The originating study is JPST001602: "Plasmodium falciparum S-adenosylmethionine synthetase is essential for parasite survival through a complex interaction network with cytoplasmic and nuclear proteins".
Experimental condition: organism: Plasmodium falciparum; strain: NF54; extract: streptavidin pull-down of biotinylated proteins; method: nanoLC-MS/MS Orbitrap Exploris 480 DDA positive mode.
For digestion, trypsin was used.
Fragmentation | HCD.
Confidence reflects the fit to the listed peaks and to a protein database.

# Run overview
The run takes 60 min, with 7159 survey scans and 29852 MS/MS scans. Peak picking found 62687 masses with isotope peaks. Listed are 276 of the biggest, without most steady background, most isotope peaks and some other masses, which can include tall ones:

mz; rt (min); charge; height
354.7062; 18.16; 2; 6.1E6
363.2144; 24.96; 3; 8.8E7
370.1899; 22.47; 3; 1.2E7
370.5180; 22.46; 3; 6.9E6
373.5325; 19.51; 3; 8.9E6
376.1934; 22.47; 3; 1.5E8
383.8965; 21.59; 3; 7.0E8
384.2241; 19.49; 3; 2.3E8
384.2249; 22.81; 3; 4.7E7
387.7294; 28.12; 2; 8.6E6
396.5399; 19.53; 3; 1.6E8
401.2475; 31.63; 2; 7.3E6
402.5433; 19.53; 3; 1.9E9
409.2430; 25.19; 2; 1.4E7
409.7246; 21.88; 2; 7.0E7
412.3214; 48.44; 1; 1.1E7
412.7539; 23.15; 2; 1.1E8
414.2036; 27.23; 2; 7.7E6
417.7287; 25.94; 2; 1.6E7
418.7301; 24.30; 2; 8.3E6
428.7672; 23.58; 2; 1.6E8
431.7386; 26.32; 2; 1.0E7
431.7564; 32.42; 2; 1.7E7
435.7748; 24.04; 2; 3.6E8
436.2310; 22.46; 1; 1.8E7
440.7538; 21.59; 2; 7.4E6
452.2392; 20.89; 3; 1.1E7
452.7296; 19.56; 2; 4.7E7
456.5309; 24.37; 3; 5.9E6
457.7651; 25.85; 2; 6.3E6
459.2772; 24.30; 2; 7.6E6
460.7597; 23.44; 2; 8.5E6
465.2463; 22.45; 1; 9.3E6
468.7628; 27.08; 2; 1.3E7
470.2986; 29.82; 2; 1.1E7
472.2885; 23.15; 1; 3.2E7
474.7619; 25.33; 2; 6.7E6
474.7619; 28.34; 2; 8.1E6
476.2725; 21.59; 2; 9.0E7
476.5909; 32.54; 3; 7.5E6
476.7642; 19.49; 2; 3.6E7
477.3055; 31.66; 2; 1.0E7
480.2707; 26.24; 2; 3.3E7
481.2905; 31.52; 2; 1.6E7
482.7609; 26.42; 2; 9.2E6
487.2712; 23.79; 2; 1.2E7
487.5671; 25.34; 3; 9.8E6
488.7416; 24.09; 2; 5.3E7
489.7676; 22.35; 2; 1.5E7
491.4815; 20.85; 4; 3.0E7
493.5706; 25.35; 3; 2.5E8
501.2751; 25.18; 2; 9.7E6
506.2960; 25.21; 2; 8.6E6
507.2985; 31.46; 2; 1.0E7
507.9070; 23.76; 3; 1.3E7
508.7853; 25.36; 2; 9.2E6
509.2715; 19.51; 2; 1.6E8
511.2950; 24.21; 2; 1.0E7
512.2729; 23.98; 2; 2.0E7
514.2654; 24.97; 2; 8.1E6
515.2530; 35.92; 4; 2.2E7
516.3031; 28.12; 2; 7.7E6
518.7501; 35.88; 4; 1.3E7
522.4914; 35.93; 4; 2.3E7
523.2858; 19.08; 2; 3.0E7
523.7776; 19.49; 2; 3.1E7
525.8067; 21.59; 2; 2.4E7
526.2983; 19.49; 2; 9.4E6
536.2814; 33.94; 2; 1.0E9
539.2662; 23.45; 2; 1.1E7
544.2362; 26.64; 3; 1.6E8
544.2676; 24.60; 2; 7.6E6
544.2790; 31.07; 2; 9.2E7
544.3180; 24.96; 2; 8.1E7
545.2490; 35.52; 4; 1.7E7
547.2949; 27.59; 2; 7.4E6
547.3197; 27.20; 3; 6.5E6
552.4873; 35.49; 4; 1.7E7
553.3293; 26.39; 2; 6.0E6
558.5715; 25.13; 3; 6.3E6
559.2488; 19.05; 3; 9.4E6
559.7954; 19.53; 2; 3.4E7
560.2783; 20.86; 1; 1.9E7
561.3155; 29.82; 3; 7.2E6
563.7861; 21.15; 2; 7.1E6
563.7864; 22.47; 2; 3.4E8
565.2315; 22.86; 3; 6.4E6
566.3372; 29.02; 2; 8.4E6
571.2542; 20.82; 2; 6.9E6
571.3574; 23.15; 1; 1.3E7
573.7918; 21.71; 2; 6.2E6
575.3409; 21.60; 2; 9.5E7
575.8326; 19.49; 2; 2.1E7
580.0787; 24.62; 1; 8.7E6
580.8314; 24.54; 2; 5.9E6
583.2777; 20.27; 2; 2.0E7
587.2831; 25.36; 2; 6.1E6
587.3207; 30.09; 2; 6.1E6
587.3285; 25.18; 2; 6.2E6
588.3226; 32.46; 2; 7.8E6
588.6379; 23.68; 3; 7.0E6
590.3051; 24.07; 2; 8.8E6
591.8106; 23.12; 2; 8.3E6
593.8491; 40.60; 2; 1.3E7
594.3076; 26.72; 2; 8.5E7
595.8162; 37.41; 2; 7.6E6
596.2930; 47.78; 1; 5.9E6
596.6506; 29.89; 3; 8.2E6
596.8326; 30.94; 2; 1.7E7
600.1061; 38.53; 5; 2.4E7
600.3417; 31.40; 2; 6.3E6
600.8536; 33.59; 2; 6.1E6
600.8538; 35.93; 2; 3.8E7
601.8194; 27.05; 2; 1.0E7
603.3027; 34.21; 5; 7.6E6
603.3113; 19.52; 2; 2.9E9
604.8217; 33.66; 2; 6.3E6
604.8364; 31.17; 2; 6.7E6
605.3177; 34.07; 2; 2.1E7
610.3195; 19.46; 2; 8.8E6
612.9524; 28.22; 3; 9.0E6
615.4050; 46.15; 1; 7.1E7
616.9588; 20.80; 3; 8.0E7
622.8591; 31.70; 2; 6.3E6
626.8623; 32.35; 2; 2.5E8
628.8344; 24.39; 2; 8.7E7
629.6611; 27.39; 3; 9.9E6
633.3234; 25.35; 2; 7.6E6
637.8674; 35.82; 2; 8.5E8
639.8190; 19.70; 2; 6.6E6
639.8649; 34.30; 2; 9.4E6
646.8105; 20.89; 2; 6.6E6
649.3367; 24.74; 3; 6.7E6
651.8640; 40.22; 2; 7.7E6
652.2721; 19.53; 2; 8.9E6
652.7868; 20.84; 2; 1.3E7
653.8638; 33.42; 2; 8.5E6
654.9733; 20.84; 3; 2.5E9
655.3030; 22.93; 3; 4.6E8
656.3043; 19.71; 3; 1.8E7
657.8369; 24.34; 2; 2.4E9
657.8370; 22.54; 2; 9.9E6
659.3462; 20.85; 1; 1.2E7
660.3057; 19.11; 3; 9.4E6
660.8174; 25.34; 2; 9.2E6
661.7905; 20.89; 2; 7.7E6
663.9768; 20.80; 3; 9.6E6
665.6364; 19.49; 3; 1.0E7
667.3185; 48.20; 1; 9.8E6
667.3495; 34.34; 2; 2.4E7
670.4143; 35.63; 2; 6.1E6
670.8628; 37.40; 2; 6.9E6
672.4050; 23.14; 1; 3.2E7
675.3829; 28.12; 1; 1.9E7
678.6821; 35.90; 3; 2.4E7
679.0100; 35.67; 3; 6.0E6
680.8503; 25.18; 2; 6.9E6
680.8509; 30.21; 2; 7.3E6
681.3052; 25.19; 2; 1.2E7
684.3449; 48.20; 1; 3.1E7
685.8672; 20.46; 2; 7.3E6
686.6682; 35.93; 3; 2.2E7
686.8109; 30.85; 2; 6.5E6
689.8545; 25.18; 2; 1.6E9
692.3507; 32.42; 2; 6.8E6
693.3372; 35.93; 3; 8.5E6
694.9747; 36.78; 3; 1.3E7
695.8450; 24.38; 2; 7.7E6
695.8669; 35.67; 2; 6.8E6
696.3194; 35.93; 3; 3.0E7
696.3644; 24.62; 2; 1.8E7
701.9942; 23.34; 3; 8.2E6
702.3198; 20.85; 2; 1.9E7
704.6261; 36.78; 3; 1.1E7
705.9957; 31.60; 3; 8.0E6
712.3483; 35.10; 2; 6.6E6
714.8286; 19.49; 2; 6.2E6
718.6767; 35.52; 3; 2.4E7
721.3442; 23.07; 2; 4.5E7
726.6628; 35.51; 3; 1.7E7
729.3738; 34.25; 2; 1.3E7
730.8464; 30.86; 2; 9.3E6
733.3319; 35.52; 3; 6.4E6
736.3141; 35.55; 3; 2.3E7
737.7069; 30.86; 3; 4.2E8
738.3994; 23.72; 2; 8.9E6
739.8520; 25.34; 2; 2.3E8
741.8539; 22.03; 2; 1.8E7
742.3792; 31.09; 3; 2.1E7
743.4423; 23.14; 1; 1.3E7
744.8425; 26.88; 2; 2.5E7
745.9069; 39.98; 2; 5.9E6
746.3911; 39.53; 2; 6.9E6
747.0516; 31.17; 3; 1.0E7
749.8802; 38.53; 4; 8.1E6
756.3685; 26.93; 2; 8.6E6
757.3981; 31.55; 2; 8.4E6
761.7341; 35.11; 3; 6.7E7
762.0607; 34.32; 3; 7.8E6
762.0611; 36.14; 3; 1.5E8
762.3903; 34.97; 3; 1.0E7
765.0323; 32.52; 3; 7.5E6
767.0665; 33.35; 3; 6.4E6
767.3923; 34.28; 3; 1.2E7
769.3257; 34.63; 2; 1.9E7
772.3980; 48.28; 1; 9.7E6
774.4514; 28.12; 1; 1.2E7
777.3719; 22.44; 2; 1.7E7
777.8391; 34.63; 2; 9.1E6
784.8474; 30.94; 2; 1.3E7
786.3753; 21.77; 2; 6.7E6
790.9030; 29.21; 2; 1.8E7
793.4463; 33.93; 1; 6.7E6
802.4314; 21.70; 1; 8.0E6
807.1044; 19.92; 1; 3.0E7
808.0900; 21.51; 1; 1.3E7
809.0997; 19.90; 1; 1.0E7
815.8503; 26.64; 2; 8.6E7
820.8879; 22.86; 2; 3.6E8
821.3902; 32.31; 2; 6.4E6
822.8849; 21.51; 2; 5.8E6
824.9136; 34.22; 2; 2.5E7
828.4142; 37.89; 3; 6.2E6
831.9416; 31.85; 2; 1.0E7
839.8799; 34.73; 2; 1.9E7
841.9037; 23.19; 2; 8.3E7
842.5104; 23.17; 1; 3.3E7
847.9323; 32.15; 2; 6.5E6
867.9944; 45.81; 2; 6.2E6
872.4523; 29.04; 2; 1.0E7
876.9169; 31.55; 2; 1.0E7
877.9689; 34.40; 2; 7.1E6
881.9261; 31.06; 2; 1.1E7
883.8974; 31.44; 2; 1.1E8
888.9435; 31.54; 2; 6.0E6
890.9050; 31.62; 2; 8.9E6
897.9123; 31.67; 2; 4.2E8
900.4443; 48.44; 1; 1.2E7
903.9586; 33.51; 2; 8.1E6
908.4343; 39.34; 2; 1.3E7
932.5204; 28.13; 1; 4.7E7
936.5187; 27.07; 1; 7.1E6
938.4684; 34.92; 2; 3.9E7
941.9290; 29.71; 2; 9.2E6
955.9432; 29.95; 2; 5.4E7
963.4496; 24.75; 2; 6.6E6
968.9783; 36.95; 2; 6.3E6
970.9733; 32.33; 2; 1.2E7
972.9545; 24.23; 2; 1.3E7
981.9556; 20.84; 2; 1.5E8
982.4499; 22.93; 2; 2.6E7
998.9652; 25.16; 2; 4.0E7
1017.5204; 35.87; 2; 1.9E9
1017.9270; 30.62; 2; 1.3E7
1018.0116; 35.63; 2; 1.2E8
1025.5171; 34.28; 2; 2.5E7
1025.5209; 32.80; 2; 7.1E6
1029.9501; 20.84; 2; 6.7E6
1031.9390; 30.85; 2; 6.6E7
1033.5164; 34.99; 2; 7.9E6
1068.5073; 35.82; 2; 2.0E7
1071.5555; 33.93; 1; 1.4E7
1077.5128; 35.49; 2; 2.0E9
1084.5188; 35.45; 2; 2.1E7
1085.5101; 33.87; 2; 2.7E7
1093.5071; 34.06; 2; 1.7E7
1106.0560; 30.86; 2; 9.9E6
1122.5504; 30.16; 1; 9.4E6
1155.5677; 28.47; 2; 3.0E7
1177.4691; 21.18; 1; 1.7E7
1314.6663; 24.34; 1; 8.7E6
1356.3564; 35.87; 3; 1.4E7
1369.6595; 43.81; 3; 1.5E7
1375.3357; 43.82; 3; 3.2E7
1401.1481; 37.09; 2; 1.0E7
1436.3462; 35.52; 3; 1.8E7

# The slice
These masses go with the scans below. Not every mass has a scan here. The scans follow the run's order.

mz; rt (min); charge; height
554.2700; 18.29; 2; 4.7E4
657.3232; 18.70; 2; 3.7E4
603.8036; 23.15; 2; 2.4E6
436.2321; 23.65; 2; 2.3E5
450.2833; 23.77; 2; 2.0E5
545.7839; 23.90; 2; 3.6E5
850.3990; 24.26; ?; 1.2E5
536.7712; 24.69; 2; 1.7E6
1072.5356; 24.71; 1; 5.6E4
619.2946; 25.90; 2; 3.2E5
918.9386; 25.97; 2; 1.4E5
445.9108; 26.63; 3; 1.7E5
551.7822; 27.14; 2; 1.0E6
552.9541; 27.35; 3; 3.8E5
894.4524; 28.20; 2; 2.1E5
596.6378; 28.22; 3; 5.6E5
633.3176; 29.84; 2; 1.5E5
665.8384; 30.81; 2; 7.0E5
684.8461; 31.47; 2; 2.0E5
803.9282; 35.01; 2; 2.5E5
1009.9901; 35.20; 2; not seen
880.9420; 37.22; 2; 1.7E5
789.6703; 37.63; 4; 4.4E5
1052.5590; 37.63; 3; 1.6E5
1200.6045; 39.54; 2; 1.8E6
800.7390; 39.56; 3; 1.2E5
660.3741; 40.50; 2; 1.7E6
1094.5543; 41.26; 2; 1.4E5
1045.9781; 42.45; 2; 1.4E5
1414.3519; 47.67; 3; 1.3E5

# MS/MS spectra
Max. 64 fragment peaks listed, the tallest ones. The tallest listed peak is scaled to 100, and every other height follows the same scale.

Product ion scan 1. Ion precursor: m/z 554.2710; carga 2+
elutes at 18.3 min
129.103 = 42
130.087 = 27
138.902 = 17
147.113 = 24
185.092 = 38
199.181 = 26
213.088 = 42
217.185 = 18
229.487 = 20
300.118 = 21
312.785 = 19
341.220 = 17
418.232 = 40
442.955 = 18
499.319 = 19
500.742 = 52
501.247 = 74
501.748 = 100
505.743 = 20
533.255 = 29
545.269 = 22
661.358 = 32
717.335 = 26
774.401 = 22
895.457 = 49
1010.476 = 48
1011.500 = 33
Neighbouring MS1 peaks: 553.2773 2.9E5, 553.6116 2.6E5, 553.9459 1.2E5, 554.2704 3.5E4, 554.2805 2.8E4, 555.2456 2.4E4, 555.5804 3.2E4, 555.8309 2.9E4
Annotated peaks: {"y8": 895.46, "y9": 1010.48, "b2": 213.09, "y1-H2O": 129.10, "y4": 418.23, "a2": 185.09, "y6": 661.36, "y5": 533.26, "y1-NH3": 130.09, "y1": 147.11, "prec-H2O(2+)": 545.27, "b3": 300.12, "y9(2+)": 505.74}
Putative IDs:
* PDSFKDSPSK	firm

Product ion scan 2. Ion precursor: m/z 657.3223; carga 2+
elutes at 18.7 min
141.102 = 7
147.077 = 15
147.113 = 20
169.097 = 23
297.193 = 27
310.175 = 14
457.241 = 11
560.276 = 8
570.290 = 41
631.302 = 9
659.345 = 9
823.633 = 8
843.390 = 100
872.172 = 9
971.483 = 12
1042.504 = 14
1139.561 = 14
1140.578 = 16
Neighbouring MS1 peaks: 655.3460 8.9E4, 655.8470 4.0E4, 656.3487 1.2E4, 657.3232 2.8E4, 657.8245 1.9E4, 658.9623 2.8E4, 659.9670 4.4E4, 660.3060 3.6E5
Annotated peaks: {"y7": 843.39, "y10(2+)": 570.29, "internal PAK": 297.19, "internal PA": 169.10, "y1": 147.11, "a2": 147.08, "y9": 1042.50, "y2": 310.18, "y10": 1139.56, "y8": 971.48, "y3": 457.24, "y5": 631.30, "internal PA-CO": 141.10}
Putative IDs:
* SSPAKPDSSFYK	firm

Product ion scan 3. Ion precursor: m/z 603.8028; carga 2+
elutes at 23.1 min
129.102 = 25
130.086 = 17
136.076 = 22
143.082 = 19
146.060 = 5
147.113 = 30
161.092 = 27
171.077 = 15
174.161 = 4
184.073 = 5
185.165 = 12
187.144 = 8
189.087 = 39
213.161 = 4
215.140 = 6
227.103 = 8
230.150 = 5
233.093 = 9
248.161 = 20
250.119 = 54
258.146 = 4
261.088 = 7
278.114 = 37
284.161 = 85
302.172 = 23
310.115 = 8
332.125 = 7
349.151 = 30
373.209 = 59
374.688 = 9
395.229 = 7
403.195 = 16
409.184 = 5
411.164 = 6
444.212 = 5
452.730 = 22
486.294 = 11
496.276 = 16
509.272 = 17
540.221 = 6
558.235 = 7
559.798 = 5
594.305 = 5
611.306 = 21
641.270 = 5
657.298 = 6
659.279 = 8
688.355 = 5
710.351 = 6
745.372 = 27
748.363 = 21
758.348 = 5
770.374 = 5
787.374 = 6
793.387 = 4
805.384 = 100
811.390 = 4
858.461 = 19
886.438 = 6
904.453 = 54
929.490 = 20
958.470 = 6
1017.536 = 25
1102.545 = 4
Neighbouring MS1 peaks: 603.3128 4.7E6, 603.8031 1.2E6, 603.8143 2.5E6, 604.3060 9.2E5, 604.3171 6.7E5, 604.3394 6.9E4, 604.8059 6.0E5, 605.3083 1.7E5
Annotated peaks: {"y3": 373.21, "a2": 250.12, "b2": 278.11, "b3": 349.15, "y1": 147.11, "y7": 745.37, "y1-H2O": 129.10, "Imm-Y": 136.08, "y9": 929.49, "y8": 858.46, "y1-NH3": 130.09, "y4": 486.29, "b3-NH3": 332.13, "b2-NH3": 261.09, "y6": 688.36, "y2-H2O": 258.15}
Putative IDs:
* NYAIGSDIPEK	tentative
* NYALGSDIPEK	tentative
The I/L forms fit the peaks equally well.

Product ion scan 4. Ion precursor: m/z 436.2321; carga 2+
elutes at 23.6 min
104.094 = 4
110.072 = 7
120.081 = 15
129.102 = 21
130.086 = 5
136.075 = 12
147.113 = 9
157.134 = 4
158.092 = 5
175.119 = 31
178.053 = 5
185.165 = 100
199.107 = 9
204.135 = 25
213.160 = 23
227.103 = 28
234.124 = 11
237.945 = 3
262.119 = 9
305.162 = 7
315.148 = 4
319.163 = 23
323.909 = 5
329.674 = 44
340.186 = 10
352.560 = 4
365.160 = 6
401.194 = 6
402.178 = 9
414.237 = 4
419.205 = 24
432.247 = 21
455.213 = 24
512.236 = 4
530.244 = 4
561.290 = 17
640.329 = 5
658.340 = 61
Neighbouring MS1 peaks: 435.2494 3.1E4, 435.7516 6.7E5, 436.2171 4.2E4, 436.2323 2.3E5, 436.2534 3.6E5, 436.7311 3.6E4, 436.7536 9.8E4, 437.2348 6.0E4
Annotated peaks: no assignments
Putative IDs: no confident match

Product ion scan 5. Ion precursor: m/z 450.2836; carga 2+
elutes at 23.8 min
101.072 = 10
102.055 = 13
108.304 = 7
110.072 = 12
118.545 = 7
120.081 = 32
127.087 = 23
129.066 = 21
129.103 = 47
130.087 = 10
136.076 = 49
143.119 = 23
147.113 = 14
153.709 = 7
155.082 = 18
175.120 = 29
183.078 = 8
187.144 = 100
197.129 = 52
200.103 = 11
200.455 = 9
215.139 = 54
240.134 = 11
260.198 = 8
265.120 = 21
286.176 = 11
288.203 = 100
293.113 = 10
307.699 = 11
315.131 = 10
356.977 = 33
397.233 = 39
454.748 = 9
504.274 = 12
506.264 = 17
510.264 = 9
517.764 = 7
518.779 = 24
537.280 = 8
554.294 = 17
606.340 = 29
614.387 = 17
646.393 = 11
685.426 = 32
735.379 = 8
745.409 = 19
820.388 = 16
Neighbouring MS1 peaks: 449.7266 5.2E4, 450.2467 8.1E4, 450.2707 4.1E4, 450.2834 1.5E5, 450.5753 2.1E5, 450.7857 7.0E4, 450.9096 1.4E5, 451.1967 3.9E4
Annotated peaks: {"a2": 187.14, "b2": 215.14, "b2-H2O": 197.13, "y1-H2O": 129.10, "y7": 685.43, "y6": 614.39, "y1": 147.11, "y6(2+)": 307.70, "internal APA": 240.13, "b3": 286.18, "y1-NH3": 130.09}
Putative IDs:
* TIAPALVSK	tentative

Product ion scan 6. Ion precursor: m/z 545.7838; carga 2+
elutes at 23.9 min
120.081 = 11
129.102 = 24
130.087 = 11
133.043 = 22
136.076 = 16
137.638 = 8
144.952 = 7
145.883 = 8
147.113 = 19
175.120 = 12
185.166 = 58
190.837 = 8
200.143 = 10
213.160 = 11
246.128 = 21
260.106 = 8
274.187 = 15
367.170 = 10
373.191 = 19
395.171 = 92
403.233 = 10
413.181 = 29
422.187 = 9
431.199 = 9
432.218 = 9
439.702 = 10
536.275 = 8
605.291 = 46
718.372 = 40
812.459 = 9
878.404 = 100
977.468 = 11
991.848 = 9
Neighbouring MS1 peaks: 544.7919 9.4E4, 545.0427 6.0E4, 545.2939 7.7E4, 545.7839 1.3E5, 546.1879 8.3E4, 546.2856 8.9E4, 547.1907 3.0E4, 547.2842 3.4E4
Annotated peaks: {"y7": 878.40, "a2": 185.17, "y5": 605.29, "y6": 718.37, "Imm-C(cam)": 133.04, "b3": 373.19, "y2": 274.19, "y1": 175.12, "y8": 977.47, "b2": 213.16, "y7(2+)": 439.70, "y3": 403.23, "y7-NH3(2+)": 431.20, "internal VC(cam)": 260.11}
Putative IDs:
* IVC(cam)LSDEVR	firm

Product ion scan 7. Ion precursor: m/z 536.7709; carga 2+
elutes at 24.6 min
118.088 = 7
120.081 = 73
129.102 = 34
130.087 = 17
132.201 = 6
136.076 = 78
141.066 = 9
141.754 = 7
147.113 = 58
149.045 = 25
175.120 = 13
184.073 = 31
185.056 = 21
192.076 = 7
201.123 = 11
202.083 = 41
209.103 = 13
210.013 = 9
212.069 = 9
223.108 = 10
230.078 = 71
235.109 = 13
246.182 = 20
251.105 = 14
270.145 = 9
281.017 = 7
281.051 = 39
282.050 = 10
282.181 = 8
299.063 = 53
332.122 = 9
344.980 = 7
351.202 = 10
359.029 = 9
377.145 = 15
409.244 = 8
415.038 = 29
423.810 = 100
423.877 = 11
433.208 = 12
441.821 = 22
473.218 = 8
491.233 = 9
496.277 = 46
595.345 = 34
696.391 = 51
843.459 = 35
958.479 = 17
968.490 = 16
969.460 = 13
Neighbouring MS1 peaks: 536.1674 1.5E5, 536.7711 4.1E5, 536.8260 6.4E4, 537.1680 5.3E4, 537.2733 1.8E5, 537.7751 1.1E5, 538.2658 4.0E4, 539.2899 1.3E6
Annotated peaks: {"Imm-Y": 136.08, "Imm-F": 120.08, "b2": 230.08, "y1": 147.11, "y6": 696.39, "y4": 496.28, "a2": 202.08, "y7": 843.46, "y5": 595.35, "y1-H2O": 129.10, "y2": 246.18, "y1-NH3": 130.09, "y8": 958.48, "b3": 377.15, "internal TV": 201.12, "b2-H2O": 212.07, "y3": 409.24}
Putative IDs:
* NDFTVSYVK	firm

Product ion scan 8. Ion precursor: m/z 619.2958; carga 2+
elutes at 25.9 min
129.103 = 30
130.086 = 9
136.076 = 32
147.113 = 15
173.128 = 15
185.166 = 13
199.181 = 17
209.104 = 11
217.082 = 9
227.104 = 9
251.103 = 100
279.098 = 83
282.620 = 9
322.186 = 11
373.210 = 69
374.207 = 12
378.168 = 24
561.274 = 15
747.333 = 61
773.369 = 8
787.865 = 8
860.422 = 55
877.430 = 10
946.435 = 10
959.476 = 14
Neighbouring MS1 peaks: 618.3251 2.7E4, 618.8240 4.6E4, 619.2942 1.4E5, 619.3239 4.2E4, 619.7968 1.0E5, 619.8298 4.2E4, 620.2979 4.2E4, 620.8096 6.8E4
Annotated peaks: {"a2": 251.10, "b2": 279.10, "y3": 373.21, "y7": 747.33, "y8": 860.42, "Imm-Y": 136.08, "y1-H2O": 129.10, "b3": 378.17, "y5": 561.27, "y1": 147.11, "y9": 959.48, "internal PE": 227.10, "y1-NH3": 130.09}
Putative IDs:
* DYVLGEGMPEK	firm

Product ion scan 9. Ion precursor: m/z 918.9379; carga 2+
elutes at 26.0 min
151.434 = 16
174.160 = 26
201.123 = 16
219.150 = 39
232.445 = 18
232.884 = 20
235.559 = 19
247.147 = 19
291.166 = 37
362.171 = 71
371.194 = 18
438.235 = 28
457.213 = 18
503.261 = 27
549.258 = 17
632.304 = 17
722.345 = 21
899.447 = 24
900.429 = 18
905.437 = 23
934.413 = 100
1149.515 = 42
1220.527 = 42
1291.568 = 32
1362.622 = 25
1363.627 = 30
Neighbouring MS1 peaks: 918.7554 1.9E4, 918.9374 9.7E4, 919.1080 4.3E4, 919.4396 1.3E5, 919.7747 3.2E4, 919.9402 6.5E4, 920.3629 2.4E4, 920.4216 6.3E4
Annotated peaks: {"b3": 362.17, "y11": 1220.53, "y10": 1149.52, "a2": 219.15, "y12": 1291.57, "y13 13C": 1363.63, "y4": 503.26, "y13": 1362.62, "y8": 905.44, "b2": 247.15, "internal DIAA": 371.19, "y5": 632.30}
Putative IDs:
* FVDIAAAEDSSVENQNK	firm

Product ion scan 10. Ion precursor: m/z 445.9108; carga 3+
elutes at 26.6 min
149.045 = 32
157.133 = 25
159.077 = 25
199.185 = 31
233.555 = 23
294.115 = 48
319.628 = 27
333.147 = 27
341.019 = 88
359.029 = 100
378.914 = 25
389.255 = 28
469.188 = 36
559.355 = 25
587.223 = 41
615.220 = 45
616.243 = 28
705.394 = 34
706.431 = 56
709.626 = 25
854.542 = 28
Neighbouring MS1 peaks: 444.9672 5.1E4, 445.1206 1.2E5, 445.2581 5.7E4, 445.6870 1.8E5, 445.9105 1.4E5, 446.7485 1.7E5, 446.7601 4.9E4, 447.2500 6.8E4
Annotated peaks: no assignments
Putative IDs: unassigned

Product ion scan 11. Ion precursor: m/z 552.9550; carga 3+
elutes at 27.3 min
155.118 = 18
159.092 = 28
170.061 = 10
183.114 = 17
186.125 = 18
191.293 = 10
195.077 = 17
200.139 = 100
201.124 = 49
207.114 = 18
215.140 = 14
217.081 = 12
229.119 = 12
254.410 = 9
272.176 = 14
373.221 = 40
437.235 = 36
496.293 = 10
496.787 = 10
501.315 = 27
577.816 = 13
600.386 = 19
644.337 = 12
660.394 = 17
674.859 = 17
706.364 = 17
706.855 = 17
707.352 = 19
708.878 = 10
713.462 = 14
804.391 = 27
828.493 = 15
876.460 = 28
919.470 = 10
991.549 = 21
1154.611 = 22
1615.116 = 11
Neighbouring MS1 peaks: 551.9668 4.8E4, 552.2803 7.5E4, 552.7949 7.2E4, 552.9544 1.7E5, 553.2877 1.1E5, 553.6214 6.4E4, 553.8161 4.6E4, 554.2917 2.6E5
Annotated peaks: {"a2": 200.14, "internal DI-CO": 201.12, "y3": 373.22, "y4": 501.32, "y9": 1154.61, "y8": 991.55, "y5": 600.39, "y11-NH3(2+) 13C": 707.35, "y11-H2O(2+)": 706.36, "y11-NH3(2+)": 706.86, "y7": 828.49, "y6": 713.46, "y9(2+)": 577.82, "internal DI": 229.12}
Putative IDs:
* NIQM(ox)YYDIVKPTR	firm

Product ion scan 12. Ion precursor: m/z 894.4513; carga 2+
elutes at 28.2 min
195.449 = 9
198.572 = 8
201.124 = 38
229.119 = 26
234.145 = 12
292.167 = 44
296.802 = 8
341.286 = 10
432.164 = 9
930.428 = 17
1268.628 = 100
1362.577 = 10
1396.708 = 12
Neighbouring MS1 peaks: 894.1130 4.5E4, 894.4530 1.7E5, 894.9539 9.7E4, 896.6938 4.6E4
Annotated peaks: {"y11": 1268.63, "internal YK": 292.17, "a2": 201.12, "b2": 229.12, "y8": 930.43, "y2": 234.15, "y12": 1396.71}
Putative IDs:
* DIYKPIQSYANNFSK	good

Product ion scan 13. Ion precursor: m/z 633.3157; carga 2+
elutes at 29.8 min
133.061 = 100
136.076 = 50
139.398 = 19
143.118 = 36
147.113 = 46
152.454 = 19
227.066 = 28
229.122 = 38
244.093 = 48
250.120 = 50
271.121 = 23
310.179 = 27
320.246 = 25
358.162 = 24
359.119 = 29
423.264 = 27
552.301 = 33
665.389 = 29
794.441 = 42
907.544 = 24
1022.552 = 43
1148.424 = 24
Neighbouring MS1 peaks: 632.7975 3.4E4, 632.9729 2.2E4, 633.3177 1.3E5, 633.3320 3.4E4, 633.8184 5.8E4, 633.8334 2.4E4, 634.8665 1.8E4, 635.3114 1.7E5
Annotated peaks: {"Imm-Y": 136.08, "b2": 244.09, "y1": 147.11, "y8": 1022.55, "y6": 794.44, "y4": 552.30, "b3": 359.12, "y5": 665.39, "b2-NH3": 227.07, "y2": 310.18, "y3": 423.26, "internal DLE": 358.16}
Putative IDs:
* DQDLEIELYK	firm

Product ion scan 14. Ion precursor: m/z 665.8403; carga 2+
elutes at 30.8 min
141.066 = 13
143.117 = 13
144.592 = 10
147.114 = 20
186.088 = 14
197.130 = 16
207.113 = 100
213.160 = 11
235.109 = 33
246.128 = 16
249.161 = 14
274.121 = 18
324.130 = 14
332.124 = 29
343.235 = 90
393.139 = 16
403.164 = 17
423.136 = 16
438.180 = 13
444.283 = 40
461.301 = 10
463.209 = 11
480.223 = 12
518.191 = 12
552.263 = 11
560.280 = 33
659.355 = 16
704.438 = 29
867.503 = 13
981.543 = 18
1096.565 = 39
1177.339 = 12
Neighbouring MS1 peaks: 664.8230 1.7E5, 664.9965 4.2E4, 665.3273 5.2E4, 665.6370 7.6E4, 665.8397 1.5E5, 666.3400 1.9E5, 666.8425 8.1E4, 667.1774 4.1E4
Annotated peaks: {"a2": 207.11, "y3": 343.24, "y4": 444.28, "y9": 1096.57, "b2": 235.11, "y6": 704.44, "b3-H2O": 332.12, "y1": 147.11, "y8": 981.54, "internal YDN": 393.14, "internal PV": 197.13, "y7": 867.50}
Putative IDs:
* AYDNYFITPVK	firm

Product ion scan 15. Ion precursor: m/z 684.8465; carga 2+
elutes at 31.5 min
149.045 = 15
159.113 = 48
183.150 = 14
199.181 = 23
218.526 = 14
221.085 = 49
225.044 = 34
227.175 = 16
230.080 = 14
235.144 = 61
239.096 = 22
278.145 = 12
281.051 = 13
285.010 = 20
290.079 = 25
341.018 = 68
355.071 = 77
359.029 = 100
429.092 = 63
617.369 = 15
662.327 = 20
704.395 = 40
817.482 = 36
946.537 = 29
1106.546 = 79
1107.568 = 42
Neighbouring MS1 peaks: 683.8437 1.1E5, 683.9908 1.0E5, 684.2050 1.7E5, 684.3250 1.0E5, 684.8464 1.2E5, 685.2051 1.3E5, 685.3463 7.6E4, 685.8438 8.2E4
Annotated peaks: {"y9": 1106.55, "a2": 235.14, "y6": 704.40, "y7": 817.48, "y8": 946.54, "y5": 617.37}
Putative IDs:
* YVC(cam)EISSLIER	firm

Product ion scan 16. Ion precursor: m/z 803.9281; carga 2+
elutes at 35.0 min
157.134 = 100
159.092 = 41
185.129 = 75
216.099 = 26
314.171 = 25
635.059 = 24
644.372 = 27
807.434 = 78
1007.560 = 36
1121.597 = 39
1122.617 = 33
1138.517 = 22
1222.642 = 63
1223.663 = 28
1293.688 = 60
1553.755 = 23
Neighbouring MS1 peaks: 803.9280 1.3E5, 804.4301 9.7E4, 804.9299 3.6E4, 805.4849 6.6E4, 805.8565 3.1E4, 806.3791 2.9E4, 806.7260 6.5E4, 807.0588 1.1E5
Annotated peaks: {"a2": 157.13, "y6": 807.43, "b2": 185.13, "y10": 1222.64, "y11": 1293.69, "y9": 1121.60, "y8": 1007.56, "y5": 644.37, "internal TN": 216.10, "b3": 314.17}
Putative IDs:
* ALEATNSLYEIINR	firm

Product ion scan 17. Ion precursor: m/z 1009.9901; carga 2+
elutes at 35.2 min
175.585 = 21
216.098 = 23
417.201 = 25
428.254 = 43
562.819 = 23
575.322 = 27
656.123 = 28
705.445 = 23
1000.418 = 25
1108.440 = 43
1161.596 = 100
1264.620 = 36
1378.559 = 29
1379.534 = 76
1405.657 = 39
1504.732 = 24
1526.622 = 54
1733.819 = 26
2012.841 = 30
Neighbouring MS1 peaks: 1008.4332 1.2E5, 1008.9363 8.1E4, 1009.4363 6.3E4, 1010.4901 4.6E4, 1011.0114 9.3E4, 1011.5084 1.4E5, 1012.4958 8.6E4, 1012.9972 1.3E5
Annotated peaks: {"y10": 1161.60, "y12": 1405.66, "y13": 1504.73}
Putative IDs:
* DALSQVEDPYEAINEAVR	tentative

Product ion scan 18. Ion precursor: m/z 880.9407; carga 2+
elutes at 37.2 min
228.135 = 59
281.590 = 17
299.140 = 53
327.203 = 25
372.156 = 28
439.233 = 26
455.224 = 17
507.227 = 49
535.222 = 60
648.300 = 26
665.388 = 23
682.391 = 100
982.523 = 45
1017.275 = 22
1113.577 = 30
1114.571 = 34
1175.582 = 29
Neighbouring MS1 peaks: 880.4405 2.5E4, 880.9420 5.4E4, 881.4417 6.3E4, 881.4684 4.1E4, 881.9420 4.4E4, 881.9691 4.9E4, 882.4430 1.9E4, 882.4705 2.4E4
Annotated peaks: {"y6": 682.39, "b4": 535.22, "internal LN": 228.14, "a4": 507.23, "y9": 982.52, "y10 13C": 1114.57, "y10": 1113.58, "b3": 372.16, "b5": 648.30, "internal PLNN": 439.23, "y4-NH3": 455.22}
Putative IDs:
* (pyro)-QPYYLMSNVPLNNPK	good

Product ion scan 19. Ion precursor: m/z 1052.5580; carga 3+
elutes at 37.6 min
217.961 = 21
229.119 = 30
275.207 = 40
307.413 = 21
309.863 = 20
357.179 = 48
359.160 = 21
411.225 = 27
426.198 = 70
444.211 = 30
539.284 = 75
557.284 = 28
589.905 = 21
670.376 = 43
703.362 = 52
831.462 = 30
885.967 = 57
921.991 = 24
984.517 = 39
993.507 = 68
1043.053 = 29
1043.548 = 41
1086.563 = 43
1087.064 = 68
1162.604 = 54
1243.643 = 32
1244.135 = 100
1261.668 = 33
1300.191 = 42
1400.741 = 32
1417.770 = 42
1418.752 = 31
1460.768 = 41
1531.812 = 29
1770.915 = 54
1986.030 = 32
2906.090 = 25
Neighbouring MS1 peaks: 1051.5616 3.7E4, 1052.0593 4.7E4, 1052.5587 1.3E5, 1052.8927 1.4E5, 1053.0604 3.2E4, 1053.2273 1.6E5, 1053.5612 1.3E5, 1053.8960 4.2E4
Annotated peaks: {"b5-H2O": 539.28, "b4-H2O": 426.20, "y20(2+)": 993.51, "y22(2+) 13C": 1087.06, "y17(2+)": 885.97, "y10": 1162.60, "y17": 1770.92, "y6": 703.36, "b3": 357.18, "b6": 670.38, "y22(2+)": 1086.56, "y26(2+)": 1300.19, "y9-H2O": 1043.55, "y13": 1460.77, "y2": 275.21, "y11": 1261.67, "y25(2+)": 1243.64, "y20": 1986.03, "y7": 831.46, "b4": 444.21, "b2": 229.12, "y14": 1531.81, "y21(2+)": 1043.05, "b5": 557.28}
Putative IDs:
* DIQSLLSNLSVGSAPAAAAQVTTEKPSEDKK	firm

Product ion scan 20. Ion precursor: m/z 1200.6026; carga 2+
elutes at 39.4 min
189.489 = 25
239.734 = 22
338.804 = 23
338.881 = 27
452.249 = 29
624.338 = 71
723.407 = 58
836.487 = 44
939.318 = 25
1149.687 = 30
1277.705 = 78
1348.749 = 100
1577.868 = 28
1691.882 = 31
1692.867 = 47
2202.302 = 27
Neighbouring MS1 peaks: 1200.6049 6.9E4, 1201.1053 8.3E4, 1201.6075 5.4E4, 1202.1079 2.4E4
Annotated peaks: {"y14": 1348.75, "y13": 1277.71, "y6": 624.34, "y7": 723.41, "y8": 836.49, "y17": 1691.88, "y4": 452.25}
Putative IDs:
* VSGSNTYDDLAGADVVIVTAGFTK	good

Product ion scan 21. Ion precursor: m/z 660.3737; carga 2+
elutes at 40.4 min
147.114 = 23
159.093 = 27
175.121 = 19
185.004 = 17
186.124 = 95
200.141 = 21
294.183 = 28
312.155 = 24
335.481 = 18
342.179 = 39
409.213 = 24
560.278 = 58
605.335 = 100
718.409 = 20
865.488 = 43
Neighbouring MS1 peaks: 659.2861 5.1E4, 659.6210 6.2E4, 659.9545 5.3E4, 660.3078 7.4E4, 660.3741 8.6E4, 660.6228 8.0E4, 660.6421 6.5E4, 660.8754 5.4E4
Annotated peaks: {"y5": 605.34, "a2": 186.12, "y7": 865.49, "b3": 342.18, "y2": 294.18, "y3": 409.21, "internal PVD": 312.16, "y1": 147.11}
Putative IDs:
* NVQIFLPVDFK	firm

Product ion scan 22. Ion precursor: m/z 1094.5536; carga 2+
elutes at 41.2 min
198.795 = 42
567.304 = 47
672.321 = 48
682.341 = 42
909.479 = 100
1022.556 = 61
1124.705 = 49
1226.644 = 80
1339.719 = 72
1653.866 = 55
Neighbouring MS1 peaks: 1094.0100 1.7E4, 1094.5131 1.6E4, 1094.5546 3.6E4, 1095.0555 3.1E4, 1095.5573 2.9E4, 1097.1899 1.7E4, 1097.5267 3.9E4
Annotated peaks: {"y9": 909.48, "y12": 1226.64, "y13": 1339.72, "y10": 1022.56, "y16": 1653.87, "y5": 567.30, "y6": 682.34}
Putative IDs:
* YNEQSQVIGFLGGIDGLYSK	good

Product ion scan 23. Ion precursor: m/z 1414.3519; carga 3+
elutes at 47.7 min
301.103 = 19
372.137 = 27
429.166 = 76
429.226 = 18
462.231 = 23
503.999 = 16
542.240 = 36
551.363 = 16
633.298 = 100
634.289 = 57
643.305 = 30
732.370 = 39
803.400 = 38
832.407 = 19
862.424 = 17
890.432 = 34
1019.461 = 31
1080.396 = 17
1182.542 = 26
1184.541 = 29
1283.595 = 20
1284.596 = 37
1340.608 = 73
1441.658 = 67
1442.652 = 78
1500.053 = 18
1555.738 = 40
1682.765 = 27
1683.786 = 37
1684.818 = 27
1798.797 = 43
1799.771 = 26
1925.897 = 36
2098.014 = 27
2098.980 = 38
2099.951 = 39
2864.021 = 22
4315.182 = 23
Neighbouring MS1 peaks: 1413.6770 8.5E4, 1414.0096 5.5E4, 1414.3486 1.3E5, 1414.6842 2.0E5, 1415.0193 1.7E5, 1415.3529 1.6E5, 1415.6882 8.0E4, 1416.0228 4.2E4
Annotated peaks: no assignments
Putative IDs: none found

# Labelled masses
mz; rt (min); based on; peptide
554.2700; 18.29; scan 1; PDSFKDSPSK
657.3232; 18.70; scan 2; SSPAKPDSSFYK
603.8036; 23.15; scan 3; NYAIGSDIPEK (I or L uncertain)
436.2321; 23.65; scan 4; not assigned
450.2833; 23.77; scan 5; TIAPALVSK (only a guess)
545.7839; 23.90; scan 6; IVC(cam)LSDEVR
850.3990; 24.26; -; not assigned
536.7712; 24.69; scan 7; NDFTVSYVK
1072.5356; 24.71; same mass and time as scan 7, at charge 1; NDFTVSYVK
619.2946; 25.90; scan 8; DYVLGEGMPEK
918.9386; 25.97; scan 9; FVDIAAAEDSSVENQNK
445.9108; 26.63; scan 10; not assigned
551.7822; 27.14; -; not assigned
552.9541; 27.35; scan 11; NIQM(ox)YYDIVKPTR
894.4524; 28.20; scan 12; DIYKPIQSYANNFSK
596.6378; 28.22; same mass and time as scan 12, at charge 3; DIYKPIQSYANNFSK
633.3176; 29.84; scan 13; DQDLEIELYK
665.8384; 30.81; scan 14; AYDNYFITPVK
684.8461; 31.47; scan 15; YVC(cam)EISSLIER
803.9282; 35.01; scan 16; ALEATNSLYEIINR
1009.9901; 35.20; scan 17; DALSQVEDPYEAINEAVR (uncertain)
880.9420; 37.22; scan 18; (pyro)-QPYYLMSNVPLNNPK
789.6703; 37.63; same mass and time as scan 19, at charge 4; DIQSLLSNLSVGSAPAAAAQVTTEKPSEDKK
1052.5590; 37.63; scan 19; DIQSLLSNLSVGSAPAAAAQVTTEKPSEDKK
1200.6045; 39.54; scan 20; VSGSNTYDDLAGADVVIVTAGFTK
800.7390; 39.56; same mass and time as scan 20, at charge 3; VSGSNTYDDLAGADVVIVTAGFTK
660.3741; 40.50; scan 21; NVQIFLPVDFK
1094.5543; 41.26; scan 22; YNEQSQVIGFLGGIDGLYSK
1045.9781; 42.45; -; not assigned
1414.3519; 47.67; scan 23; not assigned